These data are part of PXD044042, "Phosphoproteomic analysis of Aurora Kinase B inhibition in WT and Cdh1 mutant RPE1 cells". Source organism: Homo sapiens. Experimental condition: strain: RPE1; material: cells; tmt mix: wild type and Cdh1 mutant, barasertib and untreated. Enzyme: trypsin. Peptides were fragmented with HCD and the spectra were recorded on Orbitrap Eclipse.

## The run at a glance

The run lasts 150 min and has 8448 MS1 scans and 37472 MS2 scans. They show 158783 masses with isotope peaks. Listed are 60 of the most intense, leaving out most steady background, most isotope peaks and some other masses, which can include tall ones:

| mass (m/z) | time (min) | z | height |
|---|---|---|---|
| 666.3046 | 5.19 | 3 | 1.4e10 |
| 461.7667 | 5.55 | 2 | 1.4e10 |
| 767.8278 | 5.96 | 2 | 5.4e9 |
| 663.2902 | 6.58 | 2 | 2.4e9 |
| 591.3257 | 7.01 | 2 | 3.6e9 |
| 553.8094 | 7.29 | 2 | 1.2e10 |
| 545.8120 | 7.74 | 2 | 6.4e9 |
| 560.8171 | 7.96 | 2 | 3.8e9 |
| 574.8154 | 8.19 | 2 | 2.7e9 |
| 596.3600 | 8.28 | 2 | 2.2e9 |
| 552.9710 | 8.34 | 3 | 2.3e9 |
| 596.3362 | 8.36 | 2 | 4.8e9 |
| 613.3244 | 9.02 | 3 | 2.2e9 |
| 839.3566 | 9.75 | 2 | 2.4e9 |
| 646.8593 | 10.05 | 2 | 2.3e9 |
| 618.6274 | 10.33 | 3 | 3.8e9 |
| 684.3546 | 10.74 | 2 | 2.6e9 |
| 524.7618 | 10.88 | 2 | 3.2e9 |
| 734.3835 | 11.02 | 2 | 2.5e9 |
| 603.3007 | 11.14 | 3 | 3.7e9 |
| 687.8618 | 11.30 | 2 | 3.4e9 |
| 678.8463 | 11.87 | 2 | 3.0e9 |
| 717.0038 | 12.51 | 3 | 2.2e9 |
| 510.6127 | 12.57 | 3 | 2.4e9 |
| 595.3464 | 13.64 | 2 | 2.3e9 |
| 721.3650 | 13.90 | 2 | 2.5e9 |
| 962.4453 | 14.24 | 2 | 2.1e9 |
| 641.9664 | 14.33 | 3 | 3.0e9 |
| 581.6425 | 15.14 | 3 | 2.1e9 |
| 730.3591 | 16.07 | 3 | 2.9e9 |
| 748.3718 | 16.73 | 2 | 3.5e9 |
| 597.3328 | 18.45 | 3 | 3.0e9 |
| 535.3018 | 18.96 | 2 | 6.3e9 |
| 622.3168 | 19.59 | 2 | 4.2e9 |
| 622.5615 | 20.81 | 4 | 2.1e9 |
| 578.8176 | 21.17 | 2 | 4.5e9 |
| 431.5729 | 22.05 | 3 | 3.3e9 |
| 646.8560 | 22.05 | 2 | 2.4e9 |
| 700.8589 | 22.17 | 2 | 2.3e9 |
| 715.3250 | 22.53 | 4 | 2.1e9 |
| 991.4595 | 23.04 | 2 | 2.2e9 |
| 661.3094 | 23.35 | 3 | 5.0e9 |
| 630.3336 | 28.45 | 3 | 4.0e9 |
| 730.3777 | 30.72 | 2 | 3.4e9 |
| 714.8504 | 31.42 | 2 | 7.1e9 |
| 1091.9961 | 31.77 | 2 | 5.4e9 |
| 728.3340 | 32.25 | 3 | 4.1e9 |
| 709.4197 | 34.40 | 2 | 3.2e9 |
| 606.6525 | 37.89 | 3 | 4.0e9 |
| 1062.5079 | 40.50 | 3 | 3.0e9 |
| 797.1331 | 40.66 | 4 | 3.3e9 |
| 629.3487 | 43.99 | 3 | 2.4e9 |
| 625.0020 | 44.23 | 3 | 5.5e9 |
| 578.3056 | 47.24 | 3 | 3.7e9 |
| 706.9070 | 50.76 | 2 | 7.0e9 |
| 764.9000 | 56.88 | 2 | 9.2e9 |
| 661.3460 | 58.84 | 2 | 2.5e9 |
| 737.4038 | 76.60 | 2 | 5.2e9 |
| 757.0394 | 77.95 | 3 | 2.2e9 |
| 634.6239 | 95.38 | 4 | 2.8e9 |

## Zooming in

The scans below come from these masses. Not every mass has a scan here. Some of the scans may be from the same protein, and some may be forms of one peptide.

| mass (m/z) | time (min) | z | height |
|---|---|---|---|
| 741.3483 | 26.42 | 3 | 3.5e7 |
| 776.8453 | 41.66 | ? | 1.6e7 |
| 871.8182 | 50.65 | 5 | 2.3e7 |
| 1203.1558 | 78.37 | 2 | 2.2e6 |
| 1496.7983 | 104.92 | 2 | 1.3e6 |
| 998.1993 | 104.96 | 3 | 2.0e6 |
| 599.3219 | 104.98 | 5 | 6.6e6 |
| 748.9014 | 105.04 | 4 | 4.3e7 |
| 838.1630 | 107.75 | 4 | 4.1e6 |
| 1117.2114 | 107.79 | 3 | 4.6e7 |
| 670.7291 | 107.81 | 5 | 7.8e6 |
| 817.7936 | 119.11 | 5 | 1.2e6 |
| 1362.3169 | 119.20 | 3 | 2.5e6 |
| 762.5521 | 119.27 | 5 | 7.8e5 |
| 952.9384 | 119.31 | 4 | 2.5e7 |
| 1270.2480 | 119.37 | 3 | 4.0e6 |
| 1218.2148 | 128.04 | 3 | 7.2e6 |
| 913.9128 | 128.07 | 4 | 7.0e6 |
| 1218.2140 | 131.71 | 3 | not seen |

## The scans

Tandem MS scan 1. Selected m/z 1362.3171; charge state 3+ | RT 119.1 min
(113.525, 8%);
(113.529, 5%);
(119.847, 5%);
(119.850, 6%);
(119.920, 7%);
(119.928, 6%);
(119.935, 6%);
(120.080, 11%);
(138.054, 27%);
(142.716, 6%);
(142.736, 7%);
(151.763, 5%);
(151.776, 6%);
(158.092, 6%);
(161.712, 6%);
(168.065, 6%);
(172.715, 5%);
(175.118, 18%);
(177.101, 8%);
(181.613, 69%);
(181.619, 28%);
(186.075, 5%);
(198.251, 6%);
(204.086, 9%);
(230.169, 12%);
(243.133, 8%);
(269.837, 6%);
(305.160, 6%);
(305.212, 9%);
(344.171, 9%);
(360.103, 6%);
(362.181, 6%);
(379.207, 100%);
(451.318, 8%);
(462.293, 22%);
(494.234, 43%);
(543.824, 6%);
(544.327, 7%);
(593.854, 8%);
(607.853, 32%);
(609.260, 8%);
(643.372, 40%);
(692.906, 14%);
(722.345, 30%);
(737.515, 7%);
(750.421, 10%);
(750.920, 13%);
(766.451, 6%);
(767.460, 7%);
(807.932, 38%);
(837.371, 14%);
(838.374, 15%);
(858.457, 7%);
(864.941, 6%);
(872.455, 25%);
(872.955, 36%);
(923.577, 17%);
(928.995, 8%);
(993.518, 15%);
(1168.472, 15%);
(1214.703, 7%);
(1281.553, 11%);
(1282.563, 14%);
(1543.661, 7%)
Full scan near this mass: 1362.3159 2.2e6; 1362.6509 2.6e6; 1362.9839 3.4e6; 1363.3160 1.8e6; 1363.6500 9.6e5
Possible peptides:
  (tmtpro)-K(tmtpro)ADYQAVDDEIEANLEEFDISEDDIDDGFR (0.99)
Protein: Calpain-2 catalytic subunit (CAPN2, P17655)
Fragment assignments: 120.080 imm F, 158.092 y1-NH3, 175.118 y1, 243.133 int EI, 305.160 y2-NH3, 305.212 whole tag, 360.103 int DDE, 362.181 y3-NH3, 379.207 y3, 462.293 b3 2+, 494.234 y4, 543.824 b4 2+, 544.327 b4 2+ isotope, 607.853 b5 2+, 609.260 y5, 643.372 b6 2+, 692.906 b7 2+, 722.345 y6, 737.515 b1, 750.421 b8 2+, 750.920 b8 2+ isotope, 807.932 b9 2+, 837.371 y7, 838.374 y7 isotope, 872.455 b10 2+, 872.955 b10 2+ isotope, 923.577 b3, 928.995 b11 2+, 993.518 b12 2+, 1168.472 y10, 1214.703 b5, 1281.553 y11, 1282.563 y11 isotope, 1543.661 y13

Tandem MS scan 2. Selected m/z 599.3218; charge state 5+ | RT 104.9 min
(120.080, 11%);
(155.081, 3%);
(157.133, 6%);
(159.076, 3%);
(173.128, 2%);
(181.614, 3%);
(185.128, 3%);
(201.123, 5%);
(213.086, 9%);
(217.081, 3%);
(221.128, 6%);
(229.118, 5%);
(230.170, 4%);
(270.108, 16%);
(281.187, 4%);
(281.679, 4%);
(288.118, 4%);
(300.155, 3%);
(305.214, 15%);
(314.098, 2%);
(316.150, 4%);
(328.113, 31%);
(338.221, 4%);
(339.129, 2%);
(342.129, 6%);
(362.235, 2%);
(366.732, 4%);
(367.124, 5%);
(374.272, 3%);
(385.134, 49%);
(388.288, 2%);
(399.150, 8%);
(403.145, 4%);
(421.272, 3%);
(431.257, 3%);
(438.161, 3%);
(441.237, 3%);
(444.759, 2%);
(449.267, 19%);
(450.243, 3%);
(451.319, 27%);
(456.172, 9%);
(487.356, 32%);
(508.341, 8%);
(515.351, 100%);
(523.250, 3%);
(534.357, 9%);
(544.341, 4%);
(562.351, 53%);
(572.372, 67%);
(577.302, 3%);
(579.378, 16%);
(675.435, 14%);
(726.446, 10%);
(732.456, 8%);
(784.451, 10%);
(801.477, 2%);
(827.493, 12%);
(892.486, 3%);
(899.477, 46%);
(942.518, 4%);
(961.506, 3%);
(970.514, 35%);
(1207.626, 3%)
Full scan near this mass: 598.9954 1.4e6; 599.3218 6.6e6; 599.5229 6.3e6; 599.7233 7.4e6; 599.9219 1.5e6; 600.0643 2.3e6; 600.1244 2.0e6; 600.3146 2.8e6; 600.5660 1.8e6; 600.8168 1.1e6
Possible peptides:
  (tmtpro)-GSLLGC(cam)SIDITSAADSEAITFQK(tmtpro) (0.99)
Protein: Calpain-2 catalytic subunit (CAPN2, P17655)
Fragment assignments: 120.080 imm F, 270.108 int SEA-H2O, 281.679 y2-NH3 2+, 288.118 int SEA, 305.214 whole tag, 316.150 int SID, 362.235 b1, 403.145 int ADSE, 421.272 a2, 431.257 b2-H2O, 449.267 b2, 451.319 y1, 534.357 a3, 544.341 b3-H2O, 562.351 b3, 579.378 y2, 675.435 b4, 726.446 y3, 732.456 b5, 827.493 y4, 892.486 b6, 961.506 b7-H2O, 1207.626 b9

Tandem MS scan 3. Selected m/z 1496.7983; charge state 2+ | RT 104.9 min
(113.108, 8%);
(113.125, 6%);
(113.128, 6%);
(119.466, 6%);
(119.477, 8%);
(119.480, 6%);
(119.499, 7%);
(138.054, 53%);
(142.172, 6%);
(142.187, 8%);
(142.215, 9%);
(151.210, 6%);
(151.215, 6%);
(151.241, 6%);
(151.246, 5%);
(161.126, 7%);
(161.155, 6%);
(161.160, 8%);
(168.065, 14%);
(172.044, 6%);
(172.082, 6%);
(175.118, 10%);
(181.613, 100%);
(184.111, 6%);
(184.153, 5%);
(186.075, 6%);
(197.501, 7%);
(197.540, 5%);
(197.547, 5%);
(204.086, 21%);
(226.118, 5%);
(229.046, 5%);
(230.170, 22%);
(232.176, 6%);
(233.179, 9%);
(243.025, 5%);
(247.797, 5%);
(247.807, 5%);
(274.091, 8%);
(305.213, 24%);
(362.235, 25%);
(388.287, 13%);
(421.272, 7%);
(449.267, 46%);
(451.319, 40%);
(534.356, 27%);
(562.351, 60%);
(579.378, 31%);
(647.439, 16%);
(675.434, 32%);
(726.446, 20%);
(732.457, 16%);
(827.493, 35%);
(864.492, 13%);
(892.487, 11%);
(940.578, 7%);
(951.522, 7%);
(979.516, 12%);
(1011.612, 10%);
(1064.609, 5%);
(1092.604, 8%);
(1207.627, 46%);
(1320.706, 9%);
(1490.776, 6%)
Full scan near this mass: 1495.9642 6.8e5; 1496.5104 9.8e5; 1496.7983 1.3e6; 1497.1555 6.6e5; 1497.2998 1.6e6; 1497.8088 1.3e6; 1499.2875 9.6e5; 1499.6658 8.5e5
The same neutral mass as scan 2, at another charge and at about the same time. The peaks in common include scan 2's b4, b5, b6, b9, y1, y2, y3 and y4.
Possible peptides:
  (tmtpro)-GSLLGC(cam)SIDITSAADSEAITFQK(tmtpro) (0.99)
Protein: Calpain-2 catalytic subunit (CAPN2, P17655)
Fragment assignments: 305.213 whole tag, 362.235 b1, 421.272 a2, 449.267 b2, 451.319 y1, 534.356 a3, 562.351 b3, 579.378 y2, 647.439 a4, 675.434 b4, 726.446 y3, 732.457 b5, 827.493 y4, 864.492 a6, 892.487 b6, 940.578 y5, 951.522 a7, 979.516 b7, 1011.612 y6, 1064.609 a8, 1092.604 b8, 1207.627 b9, 1320.706 b10, 1490.776 b12-H2O

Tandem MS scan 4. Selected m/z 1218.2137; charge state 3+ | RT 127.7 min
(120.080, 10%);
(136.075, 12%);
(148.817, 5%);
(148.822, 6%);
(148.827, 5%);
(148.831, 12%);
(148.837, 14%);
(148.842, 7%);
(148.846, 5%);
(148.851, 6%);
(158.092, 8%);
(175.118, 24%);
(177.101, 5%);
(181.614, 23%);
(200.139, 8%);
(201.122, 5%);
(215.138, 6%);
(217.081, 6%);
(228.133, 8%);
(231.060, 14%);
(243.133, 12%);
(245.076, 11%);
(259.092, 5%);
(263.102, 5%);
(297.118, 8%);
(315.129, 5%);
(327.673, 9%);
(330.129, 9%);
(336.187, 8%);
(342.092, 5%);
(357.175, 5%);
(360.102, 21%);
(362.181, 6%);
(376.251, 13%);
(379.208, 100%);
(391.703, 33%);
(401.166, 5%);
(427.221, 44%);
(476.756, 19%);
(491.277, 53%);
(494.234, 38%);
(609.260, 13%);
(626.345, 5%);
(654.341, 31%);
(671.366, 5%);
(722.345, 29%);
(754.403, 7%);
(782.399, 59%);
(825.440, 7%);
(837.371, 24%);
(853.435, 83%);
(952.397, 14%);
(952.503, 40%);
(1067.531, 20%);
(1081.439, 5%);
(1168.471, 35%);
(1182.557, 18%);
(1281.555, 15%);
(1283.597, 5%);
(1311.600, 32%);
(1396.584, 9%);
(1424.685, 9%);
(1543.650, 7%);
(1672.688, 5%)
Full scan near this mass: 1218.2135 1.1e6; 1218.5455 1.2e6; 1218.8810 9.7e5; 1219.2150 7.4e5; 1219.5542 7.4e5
Relative to scan 1, this peptide measures about 432.31 Da lighter. Recurring here: that scan's y3, y4, y5, y6, y7, y10, y11 and y13. Shifted by that mass: scan 1's b3 to 491.277 (b2 here), b5 to 782.399 (b4 here).
Possible peptides:
  (tmtpro)-ADYQAVDDEIEANLEEFDISEDDIDDGFR (0.99)
Protein: Calpain-2 catalytic subunit (CAPN2, P17655)
Fragment assignments: 120.080 imm F, 136.075 imm Y, 158.092 y1-NH3, 175.118 y1, 200.139 int NL-CO, 201.122 int IS, 215.138 int EI-CO, 217.081 int SE, 228.133 int NL, 231.060 int DD, 243.133 int EI, 245.076 int DE, 259.092 int EE, 263.102 int FD, 297.118 int EAN-H2O, 315.129 int EAN, 330.129 int VDD, 342.092 int DDE-H2O, 357.175 int NLE, 360.102 int DDE, 362.181 y3-NH3, 376.251 b1, 379.208 y3, 401.166 int AVDD, 491.277 b2, 494.234 y4, 609.260 y5, 626.345 a3, 654.341 b3, 722.345 y6, 754.403 a4, 782.399 b4, 825.440 a5, 837.371 y7, 853.435 b5, 952.397 y8, 952.503 b6, 1067.531 b7, 1081.439 y9, 1168.471 y10, 1182.557 b8, 1281.555 y11, 1283.597 a9, 1311.600 b9, 1396.584 y12, 1424.685 b10, 1543.650 y13, 1672.688 y14

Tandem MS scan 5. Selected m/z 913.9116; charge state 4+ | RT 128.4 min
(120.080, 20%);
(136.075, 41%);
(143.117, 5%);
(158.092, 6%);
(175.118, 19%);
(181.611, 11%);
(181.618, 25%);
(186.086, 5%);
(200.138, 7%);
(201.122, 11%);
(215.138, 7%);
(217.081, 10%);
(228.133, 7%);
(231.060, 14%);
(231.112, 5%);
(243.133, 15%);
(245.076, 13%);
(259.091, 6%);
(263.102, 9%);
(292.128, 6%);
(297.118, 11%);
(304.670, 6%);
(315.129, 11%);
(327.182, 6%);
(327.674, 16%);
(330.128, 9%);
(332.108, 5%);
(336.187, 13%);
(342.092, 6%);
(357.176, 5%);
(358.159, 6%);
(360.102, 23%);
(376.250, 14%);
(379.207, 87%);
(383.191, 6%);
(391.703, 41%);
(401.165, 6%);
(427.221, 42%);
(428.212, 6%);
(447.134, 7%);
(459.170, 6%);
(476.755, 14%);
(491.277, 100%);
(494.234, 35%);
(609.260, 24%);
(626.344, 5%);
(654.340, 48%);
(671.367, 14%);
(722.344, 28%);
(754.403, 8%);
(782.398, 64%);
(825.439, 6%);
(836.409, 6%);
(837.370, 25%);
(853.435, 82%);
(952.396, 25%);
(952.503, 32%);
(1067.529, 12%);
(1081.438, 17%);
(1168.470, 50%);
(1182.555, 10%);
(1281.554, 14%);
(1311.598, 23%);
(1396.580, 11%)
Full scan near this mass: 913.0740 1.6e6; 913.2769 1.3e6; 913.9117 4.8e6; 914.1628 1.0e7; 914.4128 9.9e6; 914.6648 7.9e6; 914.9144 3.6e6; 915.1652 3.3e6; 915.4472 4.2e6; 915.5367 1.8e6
The same neutral mass as scan 4, in a different charge state. Recurring here: scan 4's y5, y6, y7, y8, y9, y10, y11 and y12.
Possible peptides:
  (tmtpro)-ADYQAVDDEIEANLEEFDISEDDIDDGFR (0.99)
Protein: Calpain-2 catalytic subunit (CAPN2, P17655)
Fragment assignments: 120.080 imm F, 136.075 imm Y, 158.092 y1-NH3, 175.118 y1, 186.086 int AN, 200.138 int NL-CO, 201.122 int IS, 215.138 int EI-CO, 217.081 int SE, 228.133 int NL, 231.060 int DD, 243.133 int EI, 245.076 int DE, 259.091 int EE, 263.102 int FD, 292.128 int YQ, 297.118 int EAN-H2O, 315.129 int EAN, 330.128 int VDD, 332.108 int SED, 342.092 int DDE-H2O, 357.176 int NLE, 358.159 int DEI, 360.102 int DDE, 376.250 b1, 379.207 y3, 401.165 int AVDD, 428.212 int IEAN, 447.134 int SEDD, 459.170 int VDDE, 491.277 b2, 494.234 y4, 609.260 y5, 626.344 a3, 654.340 b3, 722.344 y6, 754.403 a4, 782.398 b4, 825.439 a5, 836.409 b5-NH3, 837.370 y7, 853.435 b5, 952.396 y8, 952.503 b6, 1067.529 b7, 1081.438 y9, 1168.470 y10, 1182.555 b8, 1281.554 y11, 1311.598 b9, 1396.580 y12

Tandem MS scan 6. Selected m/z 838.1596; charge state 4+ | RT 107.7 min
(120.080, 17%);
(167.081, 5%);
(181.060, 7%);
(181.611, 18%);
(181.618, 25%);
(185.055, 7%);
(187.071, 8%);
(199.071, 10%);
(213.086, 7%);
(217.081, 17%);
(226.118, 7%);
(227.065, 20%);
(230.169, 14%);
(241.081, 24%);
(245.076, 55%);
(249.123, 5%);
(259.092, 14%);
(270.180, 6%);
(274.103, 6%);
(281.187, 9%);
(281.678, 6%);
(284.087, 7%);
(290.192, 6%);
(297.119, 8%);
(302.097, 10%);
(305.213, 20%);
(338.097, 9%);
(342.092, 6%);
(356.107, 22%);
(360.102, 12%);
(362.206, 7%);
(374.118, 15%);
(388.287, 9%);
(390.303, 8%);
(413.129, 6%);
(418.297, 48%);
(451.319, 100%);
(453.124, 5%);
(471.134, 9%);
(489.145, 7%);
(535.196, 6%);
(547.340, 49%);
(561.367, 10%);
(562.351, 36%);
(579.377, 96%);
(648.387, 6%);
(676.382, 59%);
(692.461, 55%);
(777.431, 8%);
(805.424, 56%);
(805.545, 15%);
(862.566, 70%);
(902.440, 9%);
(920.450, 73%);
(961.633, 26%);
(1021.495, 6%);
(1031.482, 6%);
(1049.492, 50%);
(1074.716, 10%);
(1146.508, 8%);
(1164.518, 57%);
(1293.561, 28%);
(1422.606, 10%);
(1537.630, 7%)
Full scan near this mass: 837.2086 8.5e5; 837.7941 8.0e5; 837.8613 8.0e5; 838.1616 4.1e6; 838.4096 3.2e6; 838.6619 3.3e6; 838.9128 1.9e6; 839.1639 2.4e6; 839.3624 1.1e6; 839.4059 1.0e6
Possible peptides:
  (tmtpro)-LEEEDEDEEDGESGC(cam)TFLVGLIQK(tmtpro) (0.99)
Protein: Calpain-2 catalytic subunit (CAPN2, P17655)
Fragment assignments: 120.080 imm F, 187.071 int GE, 199.071 int ES-H2O, 217.081 int ES, 227.065 int ED-H2O, 241.081 int EE-H2O, 245.076 int ED, 249.123 int TF, 259.092 int EE, 270.180 int LVG, 274.103 int GES, 281.678 y2-NH3 2+, 284.087 int EDG-H2O, 290.192 y2 2+, 302.097 int EDG, 305.213 whole tag, 342.092 int DED-H2O, 356.107 int EED-H2O, 360.102 int DED, 362.206 int TFL, 374.118 int EED, 390.303 a1, 418.297 b1, 451.319 y1, 489.145 int EDED, 547.340 b2, 561.367 y2-H2O, 562.351 y2-NH3, 579.377 y2, 648.387 a3, 676.382 b3, 692.461 y3, 777.431 a4, 805.424 b4, 805.545 y4, 862.566 y5, 902.440 b5-H2O, 920.450 b5, 961.633 y6, 1021.495 a6, 1031.482 b6-H2O, 1049.492 b6, 1074.716 y7, 1146.508 b7-H2O, 1164.518 b7, 1293.561 b8, 1422.606 b9, 1537.630 b10

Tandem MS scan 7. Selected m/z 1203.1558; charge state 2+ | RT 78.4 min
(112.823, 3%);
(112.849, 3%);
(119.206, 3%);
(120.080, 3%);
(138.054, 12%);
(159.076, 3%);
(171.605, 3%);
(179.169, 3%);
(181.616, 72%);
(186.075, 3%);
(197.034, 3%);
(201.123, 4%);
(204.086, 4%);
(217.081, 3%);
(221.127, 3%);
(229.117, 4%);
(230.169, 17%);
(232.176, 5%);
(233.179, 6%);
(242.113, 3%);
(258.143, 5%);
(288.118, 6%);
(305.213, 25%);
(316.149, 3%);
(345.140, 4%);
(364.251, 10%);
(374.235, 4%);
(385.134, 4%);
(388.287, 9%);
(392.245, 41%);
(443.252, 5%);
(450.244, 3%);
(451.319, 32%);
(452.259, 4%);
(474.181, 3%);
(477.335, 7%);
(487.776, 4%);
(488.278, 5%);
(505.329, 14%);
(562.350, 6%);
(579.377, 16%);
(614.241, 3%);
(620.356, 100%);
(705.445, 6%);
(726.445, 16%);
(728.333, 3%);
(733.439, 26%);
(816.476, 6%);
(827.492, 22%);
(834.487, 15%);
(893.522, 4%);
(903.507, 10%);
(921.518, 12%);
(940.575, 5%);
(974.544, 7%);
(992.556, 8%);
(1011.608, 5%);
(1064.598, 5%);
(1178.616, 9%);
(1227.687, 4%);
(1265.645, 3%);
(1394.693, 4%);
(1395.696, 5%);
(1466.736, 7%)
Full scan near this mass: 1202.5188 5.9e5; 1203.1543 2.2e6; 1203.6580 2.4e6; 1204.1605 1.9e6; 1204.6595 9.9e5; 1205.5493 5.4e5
Compared with scan 2, this peptide measures about 587.28 Da lighter. Shared peaks include scan 2's y1, y2, y3 and y4. Moved by the same mass: that scan's b9 to 620.356 (b3 here).
Possible peptides:
  (tmtpro)-SIDITSAADSEAITFQK(tmtpro) (0.99)
Protein: Calpain-2 catalytic subunit (CAPN2, P17655)
Fragment assignments: 120.080 imm F, 159.076 int SA, 201.123 int ID-CO, 217.081 int SE, 229.117 int ID, 288.118 int SEA, 305.213 whole tag, 345.140 int SAAD, 364.251 a1, 392.245 b1, 443.252 int IDIT, 451.319 y1, 477.335 a2, 505.329 b2, 562.350 y2-NH3, 579.377 y2, 620.356 b3, 705.445 a4, 726.445 y3, 733.439 b4, 816.476 b5-H2O, 827.492 y4, 834.487 b5, 893.522 a6, 903.507 b6-H2O, 921.518 b6, 940.575 y5, 974.544 b7-H2O, 992.556 b7, 1011.608 y6, 1178.616 b9, 1227.687 y8, 1265.645 b10, 1394.693 b11, 1395.696 b11 isotope

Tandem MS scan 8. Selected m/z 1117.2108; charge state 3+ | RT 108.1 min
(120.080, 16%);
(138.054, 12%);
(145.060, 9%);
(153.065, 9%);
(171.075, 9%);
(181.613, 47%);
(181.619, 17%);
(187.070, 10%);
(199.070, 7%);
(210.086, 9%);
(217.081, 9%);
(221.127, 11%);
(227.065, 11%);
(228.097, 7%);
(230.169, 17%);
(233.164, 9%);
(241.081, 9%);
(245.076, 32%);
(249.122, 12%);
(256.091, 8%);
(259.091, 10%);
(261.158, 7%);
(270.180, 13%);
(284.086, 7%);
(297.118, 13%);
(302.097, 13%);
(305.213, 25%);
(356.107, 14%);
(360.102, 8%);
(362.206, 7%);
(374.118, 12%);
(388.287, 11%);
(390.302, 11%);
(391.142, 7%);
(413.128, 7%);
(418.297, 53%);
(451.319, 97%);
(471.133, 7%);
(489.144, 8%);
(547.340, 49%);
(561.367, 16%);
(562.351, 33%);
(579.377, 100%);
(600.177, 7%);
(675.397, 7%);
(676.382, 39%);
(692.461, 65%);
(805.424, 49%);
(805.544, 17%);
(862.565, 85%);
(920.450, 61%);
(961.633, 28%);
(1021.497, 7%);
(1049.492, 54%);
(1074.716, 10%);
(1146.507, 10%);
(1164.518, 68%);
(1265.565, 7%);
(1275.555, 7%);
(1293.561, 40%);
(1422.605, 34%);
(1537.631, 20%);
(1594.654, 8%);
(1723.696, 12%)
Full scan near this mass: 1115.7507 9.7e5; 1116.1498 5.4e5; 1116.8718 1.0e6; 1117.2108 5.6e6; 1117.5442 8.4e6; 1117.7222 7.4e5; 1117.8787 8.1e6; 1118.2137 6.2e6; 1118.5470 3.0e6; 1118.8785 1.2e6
Same neutral mass as scan 6, in a different charge state and at about the same time. The peaks in common include scan 6's b10, y1, y2, y3, y4, y5, y6 and y7.
Possible peptides:
  (tmtpro)-LEEEDEDEEDGESGC(cam)TFLVGLIQK(tmtpro) (0.99)
Protein: Calpain-2 catalytic subunit (CAPN2, P17655)
Fragment assignments: 120.080 imm F, 145.060 int SG, 187.070 int GE, 199.070 int ES-H2O, 217.081 int ES, 221.127 int TF-CO, 227.065 int ED-H2O, 233.164 int FL-CO, 241.081 int EE-H2O, 245.076 int ED, 249.122 int TF, 259.091 int EE, 261.158 int FL, 270.180 int LVG, 284.086 int EDG-H2O, 302.097 int EDG, 305.213 whole tag, 356.107 int EED-H2O, 360.102 int DED, 362.206 int TFL, 374.118 int EED, 390.302 a1, 418.297 b1, 451.319 y1, 489.144 int EDED, 547.340 b2, 561.367 y2-H2O, 562.351 y2-NH3, 579.377 y2, 676.382 b3, 692.461 y3, 805.424 b4, 805.544 y4, 862.565 y5, 920.450 b5, 961.633 y6, 1021.497 a6, 1049.492 b6, 1074.716 y7, 1146.507 b7-H2O, 1164.518 b7, 1265.565 a8, 1275.555 b8-H2O, 1293.561 b8, 1422.605 b9, 1537.631 b10, 1594.654 b11, 1723.696 b12

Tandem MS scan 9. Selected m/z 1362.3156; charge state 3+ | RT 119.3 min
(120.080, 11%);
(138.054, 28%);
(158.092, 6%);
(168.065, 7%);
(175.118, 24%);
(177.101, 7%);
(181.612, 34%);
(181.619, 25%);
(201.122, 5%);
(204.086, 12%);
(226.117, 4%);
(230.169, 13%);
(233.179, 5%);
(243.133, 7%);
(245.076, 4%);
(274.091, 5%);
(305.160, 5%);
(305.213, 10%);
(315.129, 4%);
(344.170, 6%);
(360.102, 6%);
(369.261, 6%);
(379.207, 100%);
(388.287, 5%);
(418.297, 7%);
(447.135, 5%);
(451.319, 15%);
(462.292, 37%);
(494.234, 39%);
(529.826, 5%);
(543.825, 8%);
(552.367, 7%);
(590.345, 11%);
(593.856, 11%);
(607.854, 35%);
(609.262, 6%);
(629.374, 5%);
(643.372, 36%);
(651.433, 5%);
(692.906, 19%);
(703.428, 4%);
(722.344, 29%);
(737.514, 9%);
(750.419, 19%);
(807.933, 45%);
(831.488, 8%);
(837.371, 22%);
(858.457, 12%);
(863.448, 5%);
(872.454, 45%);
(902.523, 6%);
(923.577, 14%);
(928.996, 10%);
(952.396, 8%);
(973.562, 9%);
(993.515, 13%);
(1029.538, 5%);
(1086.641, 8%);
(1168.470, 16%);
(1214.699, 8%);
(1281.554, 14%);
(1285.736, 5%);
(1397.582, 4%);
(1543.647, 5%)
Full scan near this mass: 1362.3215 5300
The same precursor as scan 1 and at about the same time. Recurring here: that scan's y3, y4, y5, y6, y7, y10, y11 and y13.
Possible peptides:
  (tmtpro)-K(tmtpro)ADYQAVDDEIEANLEEFDISEDDIDDGFR (0.99)
Protein: Calpain-2 catalytic subunit (CAPN2, P17655)
Fragment assignments: 120.080 imm F, 158.092 y1-NH3, 175.118 y1, 201.122 int IS, 243.133 int EI, 245.076 int DE, 305.160 y2-NH3, 305.213 whole tag, 315.129 int EAN, 360.102 int DDE, 369.261 b1 2+, 379.207 y3, 447.135 int SEDD, 462.292 b3 2+, 494.234 y4, 543.825 b4 2+, 607.854 b5 2+, 609.262 y5, 643.372 b6 2+, 692.906 b7 2+, 722.344 y6, 737.514 b1, 750.419 b8 2+, 807.933 b9 2+, 837.371 y7, 863.448 b10-H2O 2+, 872.454 b10 2+, 923.577 b3, 928.996 b11 2+, 952.396 y8, 993.515 b12 2+, 1086.641 b4, 1168.470 y10, 1214.699 b5, 1281.554 y11, 1285.736 b6, 1543.647 y13

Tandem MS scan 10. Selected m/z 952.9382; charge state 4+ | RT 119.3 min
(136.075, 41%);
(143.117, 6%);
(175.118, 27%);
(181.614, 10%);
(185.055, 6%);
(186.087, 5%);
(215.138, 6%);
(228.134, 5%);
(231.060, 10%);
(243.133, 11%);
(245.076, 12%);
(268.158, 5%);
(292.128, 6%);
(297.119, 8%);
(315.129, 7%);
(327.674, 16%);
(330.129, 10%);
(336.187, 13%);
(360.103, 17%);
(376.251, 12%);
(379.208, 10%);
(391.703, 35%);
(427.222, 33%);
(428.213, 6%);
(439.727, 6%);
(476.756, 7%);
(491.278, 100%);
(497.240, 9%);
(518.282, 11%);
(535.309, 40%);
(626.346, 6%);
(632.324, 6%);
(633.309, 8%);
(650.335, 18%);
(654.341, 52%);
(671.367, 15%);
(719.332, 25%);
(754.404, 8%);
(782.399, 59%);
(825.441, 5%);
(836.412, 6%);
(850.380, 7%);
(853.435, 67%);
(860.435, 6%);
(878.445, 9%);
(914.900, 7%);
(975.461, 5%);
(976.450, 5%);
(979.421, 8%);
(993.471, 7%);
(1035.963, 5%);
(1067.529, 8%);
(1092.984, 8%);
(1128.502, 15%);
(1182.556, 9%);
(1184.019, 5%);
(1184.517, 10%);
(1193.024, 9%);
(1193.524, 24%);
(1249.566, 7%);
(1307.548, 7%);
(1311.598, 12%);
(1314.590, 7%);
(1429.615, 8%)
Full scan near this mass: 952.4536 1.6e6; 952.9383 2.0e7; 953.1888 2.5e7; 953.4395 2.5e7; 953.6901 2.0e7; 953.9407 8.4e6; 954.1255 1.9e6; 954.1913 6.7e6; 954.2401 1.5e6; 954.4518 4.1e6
Against scan 4, the neutral mass is about 156.10 Da heavier. Shared peaks include that scan's b2, b3, b4, b5, b7, b8, b9 and y1. Shifted by that mass: scan 4's y3 to 535.309 (y4 here), y4 to 650.335 (y5 here), y6 to 878.445 (y7 here), y7 to 993.471 (y8 here).
Possible peptides:
  (tmtpro)-ADYQAVDDEIEANLEEFDISEDDIDDGFRR (0.99)
Protein: Calpain-2 catalytic subunit (CAPN2, P17655)
Fragment assignments: 136.075 imm Y, 175.118 y1, 186.087 int AN, 215.138 int EI-CO, 228.134 int NL, 231.060 int DD, 243.133 int EI, 245.076 int DE, 268.158 y4 2+, 292.128 int YQ, 297.119 int EAN-H2O, 315.129 int EAN, 330.129 int VDD, 360.103 int DDE, 376.251 b1, 428.213 int IEAN, 439.727 y7 2+, 491.278 b2, 497.240 y8 2+, 518.282 y4-NH3, 535.309 y4, 626.346 a3, 632.324 y5-H2O, 633.309 y5-NH3, 650.335 y5, 654.341 b3, 719.332 y12 2+, 754.404 a4, 782.399 b4, 825.441 a5, 836.412 b5-NH3, 850.380 y14 2+, 853.435 b5, 860.435 y7-H2O, 878.445 y7, 914.900 y15 2+, 975.461 y8-H2O, 976.450 y8-NH3, 979.421 y16 2+, 993.471 y8, 1035.963 y17 2+, 1067.529 b7, 1092.984 y18 2+, 1128.502 y19 2+, 1182.556 b8, 1184.019 y20-H2O 2+, 1184.517 y20-NH3 2+, 1193.024 y20 2+, 1193.524 y20 2+ isotope, 1249.566 y21 2+, 1307.548 y11-NH3, 1311.598 b9

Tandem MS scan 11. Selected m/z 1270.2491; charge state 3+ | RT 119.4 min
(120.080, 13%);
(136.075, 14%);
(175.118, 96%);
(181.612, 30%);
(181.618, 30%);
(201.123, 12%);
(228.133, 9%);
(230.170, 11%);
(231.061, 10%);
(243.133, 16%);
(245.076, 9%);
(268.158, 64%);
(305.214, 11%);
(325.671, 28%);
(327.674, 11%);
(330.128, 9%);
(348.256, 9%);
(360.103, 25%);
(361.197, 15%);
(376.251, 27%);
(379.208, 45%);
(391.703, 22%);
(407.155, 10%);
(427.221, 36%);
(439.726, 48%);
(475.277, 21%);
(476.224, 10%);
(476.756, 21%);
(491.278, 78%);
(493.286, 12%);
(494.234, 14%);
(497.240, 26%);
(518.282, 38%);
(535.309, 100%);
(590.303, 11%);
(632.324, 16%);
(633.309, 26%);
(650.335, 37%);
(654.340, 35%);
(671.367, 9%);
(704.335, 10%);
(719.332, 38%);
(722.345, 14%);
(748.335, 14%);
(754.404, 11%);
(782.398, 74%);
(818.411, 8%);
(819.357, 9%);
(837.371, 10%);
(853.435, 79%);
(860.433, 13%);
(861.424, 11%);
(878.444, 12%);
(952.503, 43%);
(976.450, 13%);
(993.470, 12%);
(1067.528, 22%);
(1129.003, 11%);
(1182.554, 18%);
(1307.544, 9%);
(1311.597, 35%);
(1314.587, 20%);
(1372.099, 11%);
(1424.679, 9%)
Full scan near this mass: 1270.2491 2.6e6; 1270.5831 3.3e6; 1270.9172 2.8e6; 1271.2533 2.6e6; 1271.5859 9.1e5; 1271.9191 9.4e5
Same neutral mass as scan 10, at another charge and at about the same time. Recurring here: that scan's y4, y4 2+, y5, y7, y7 2+, y8, y8 2+ and y12 2+.
Possible peptides:
  (tmtpro)-ADYQAVDDEIEANLEEFDISEDDIDDGFRR (0.99)
Protein: Calpain-2 catalytic subunit (CAPN2, P17655)
Fragment assignments: 120.080 imm F, 136.075 imm Y, 175.118 y1, 201.123 int IS, 228.133 int NL, 231.061 int DD, 243.133 int EI, 245.076 int DE, 268.158 y4 2+, 305.214 whole tag, 325.671 y5 2+, 330.128 int VDD, 348.256 a1, 360.103 int DDE, 361.197 int GFR, 376.251 b1, 407.155 int DYQ, 439.726 y7 2+, 476.224 int DGFR, 491.278 b2, 497.240 y8 2+, 518.282 y4-NH3, 535.309 y4, 632.324 y5-H2O, 633.309 y5-NH3, 650.335 y5, 654.340 b3, 719.332 y12 2+, 748.335 y6-NH3, 754.404 a4, 782.398 b4, 853.435 b5, 860.433 y7-H2O, 861.424 y7-NH3, 878.444 y7, 952.503 b6, 976.450 y8-NH3, 993.470 y8, 1067.528 b7, 1182.554 b8, 1307.544 y11-NH3, 1311.597 b9, 1424.679 b10

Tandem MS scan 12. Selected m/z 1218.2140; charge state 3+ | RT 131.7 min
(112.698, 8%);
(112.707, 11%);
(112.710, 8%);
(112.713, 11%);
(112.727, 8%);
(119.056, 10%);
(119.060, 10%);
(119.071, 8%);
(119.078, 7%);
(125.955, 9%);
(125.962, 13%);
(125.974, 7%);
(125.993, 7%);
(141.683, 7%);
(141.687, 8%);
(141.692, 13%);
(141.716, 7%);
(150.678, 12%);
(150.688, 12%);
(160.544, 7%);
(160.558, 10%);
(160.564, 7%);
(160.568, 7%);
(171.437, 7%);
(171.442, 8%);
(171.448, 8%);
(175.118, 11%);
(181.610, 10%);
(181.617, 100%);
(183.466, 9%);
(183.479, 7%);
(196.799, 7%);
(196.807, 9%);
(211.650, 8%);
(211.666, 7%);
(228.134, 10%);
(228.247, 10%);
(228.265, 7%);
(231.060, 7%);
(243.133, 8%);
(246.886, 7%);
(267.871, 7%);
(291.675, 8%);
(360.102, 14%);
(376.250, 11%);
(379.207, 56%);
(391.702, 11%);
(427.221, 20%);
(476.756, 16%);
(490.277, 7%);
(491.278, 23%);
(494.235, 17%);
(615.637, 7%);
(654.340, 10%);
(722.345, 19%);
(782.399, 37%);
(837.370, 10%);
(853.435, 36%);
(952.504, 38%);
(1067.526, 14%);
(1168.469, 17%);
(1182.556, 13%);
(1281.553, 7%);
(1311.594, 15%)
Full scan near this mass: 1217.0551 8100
The same precursor as scan 4, but 4 min later. The peaks in common include that scan's b9, y1, y3, y4, y6, y7, y10 and y11.
Possible peptides:
  (tmtpro)-ADYQAVDDEIEANLEEFDISEDDIDDGFR (0.99)
Protein: Calpain-2 catalytic subunit (CAPN2, P17655)
Fragment assignments: 175.118 y1, 360.102 int DDE, 376.250 b1, 379.207 y3, 491.278 b2, 494.235 y4, 654.340 b3, 722.345 y6, 782.399 b4, 837.370 y7, 853.435 b5, 952.504 b6, 1067.526 b7, 1168.469 y10, 1182.556 b8, 1281.553 y11, 1311.594 b9

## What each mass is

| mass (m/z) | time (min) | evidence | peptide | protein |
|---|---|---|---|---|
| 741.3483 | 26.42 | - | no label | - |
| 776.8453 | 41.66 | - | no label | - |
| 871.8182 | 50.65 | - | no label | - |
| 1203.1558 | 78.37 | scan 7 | (tmtpro)-SIDITSAADSEAITFQK(tmtpro) | CAPN2 |
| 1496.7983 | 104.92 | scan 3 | (tmtpro)-GSLLGC(cam)SIDITSAADSEAITFQK(tmtpro) | CAPN2 |
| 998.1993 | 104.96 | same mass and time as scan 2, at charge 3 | (tmtpro)-GSLLGC(cam)SIDITSAADSEAITFQK(tmtpro) | CAPN2 |
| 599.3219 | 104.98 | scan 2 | (tmtpro)-GSLLGC(cam)SIDITSAADSEAITFQK(tmtpro) | CAPN2 |
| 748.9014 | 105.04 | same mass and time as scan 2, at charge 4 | (tmtpro)-GSLLGC(cam)SIDITSAADSEAITFQK(tmtpro) | CAPN2 |
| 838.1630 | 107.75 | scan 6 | (tmtpro)-LEEEDEDEEDGESGC(cam)TFLVGLIQK(tmtpro) | CAPN2 |
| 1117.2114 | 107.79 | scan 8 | (tmtpro)-LEEEDEDEEDGESGC(cam)TFLVGLIQK(tmtpro) | CAPN2 |
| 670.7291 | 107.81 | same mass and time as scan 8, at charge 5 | (tmtpro)-LEEEDEDEEDGESGC(cam)TFLVGLIQK(tmtpro) | CAPN2 |
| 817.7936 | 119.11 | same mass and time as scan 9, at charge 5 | (tmtpro)-K(tmtpro)ADYQAVDDEIEANLEEFDISEDDIDDGFR | CAPN2 |
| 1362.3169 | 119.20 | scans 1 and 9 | (tmtpro)-K(tmtpro)ADYQAVDDEIEANLEEFDISEDDIDDGFR | CAPN2 |
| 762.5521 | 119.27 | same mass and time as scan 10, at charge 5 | (tmtpro)-ADYQAVDDEIEANLEEFDISEDDIDDGFRR | CAPN2 |
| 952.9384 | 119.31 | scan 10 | (tmtpro)-ADYQAVDDEIEANLEEFDISEDDIDDGFRR | CAPN2 |
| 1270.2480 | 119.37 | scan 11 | (tmtpro)-ADYQAVDDEIEANLEEFDISEDDIDDGFRR | CAPN2 |
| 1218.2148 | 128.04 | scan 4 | (tmtpro)-ADYQAVDDEIEANLEEFDISEDDIDDGFR | CAPN2 |
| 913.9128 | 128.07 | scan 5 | (tmtpro)-ADYQAVDDEIEANLEEFDISEDDIDDGFR | CAPN2 |
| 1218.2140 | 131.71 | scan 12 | (tmtpro)-ADYQAVDDEIEANLEEFDISEDDIDDGFR | CAPN2 |

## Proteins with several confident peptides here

- Scans 1, 2, 3, 4, 5, 6, 7, 8, 9, 10, 11 and 12: 6 peptides of Calpain-2 catalytic subunit (CAPN2, P17655). These scans cover residues 235-257, 391-414 and 506-536 of its 700 residues.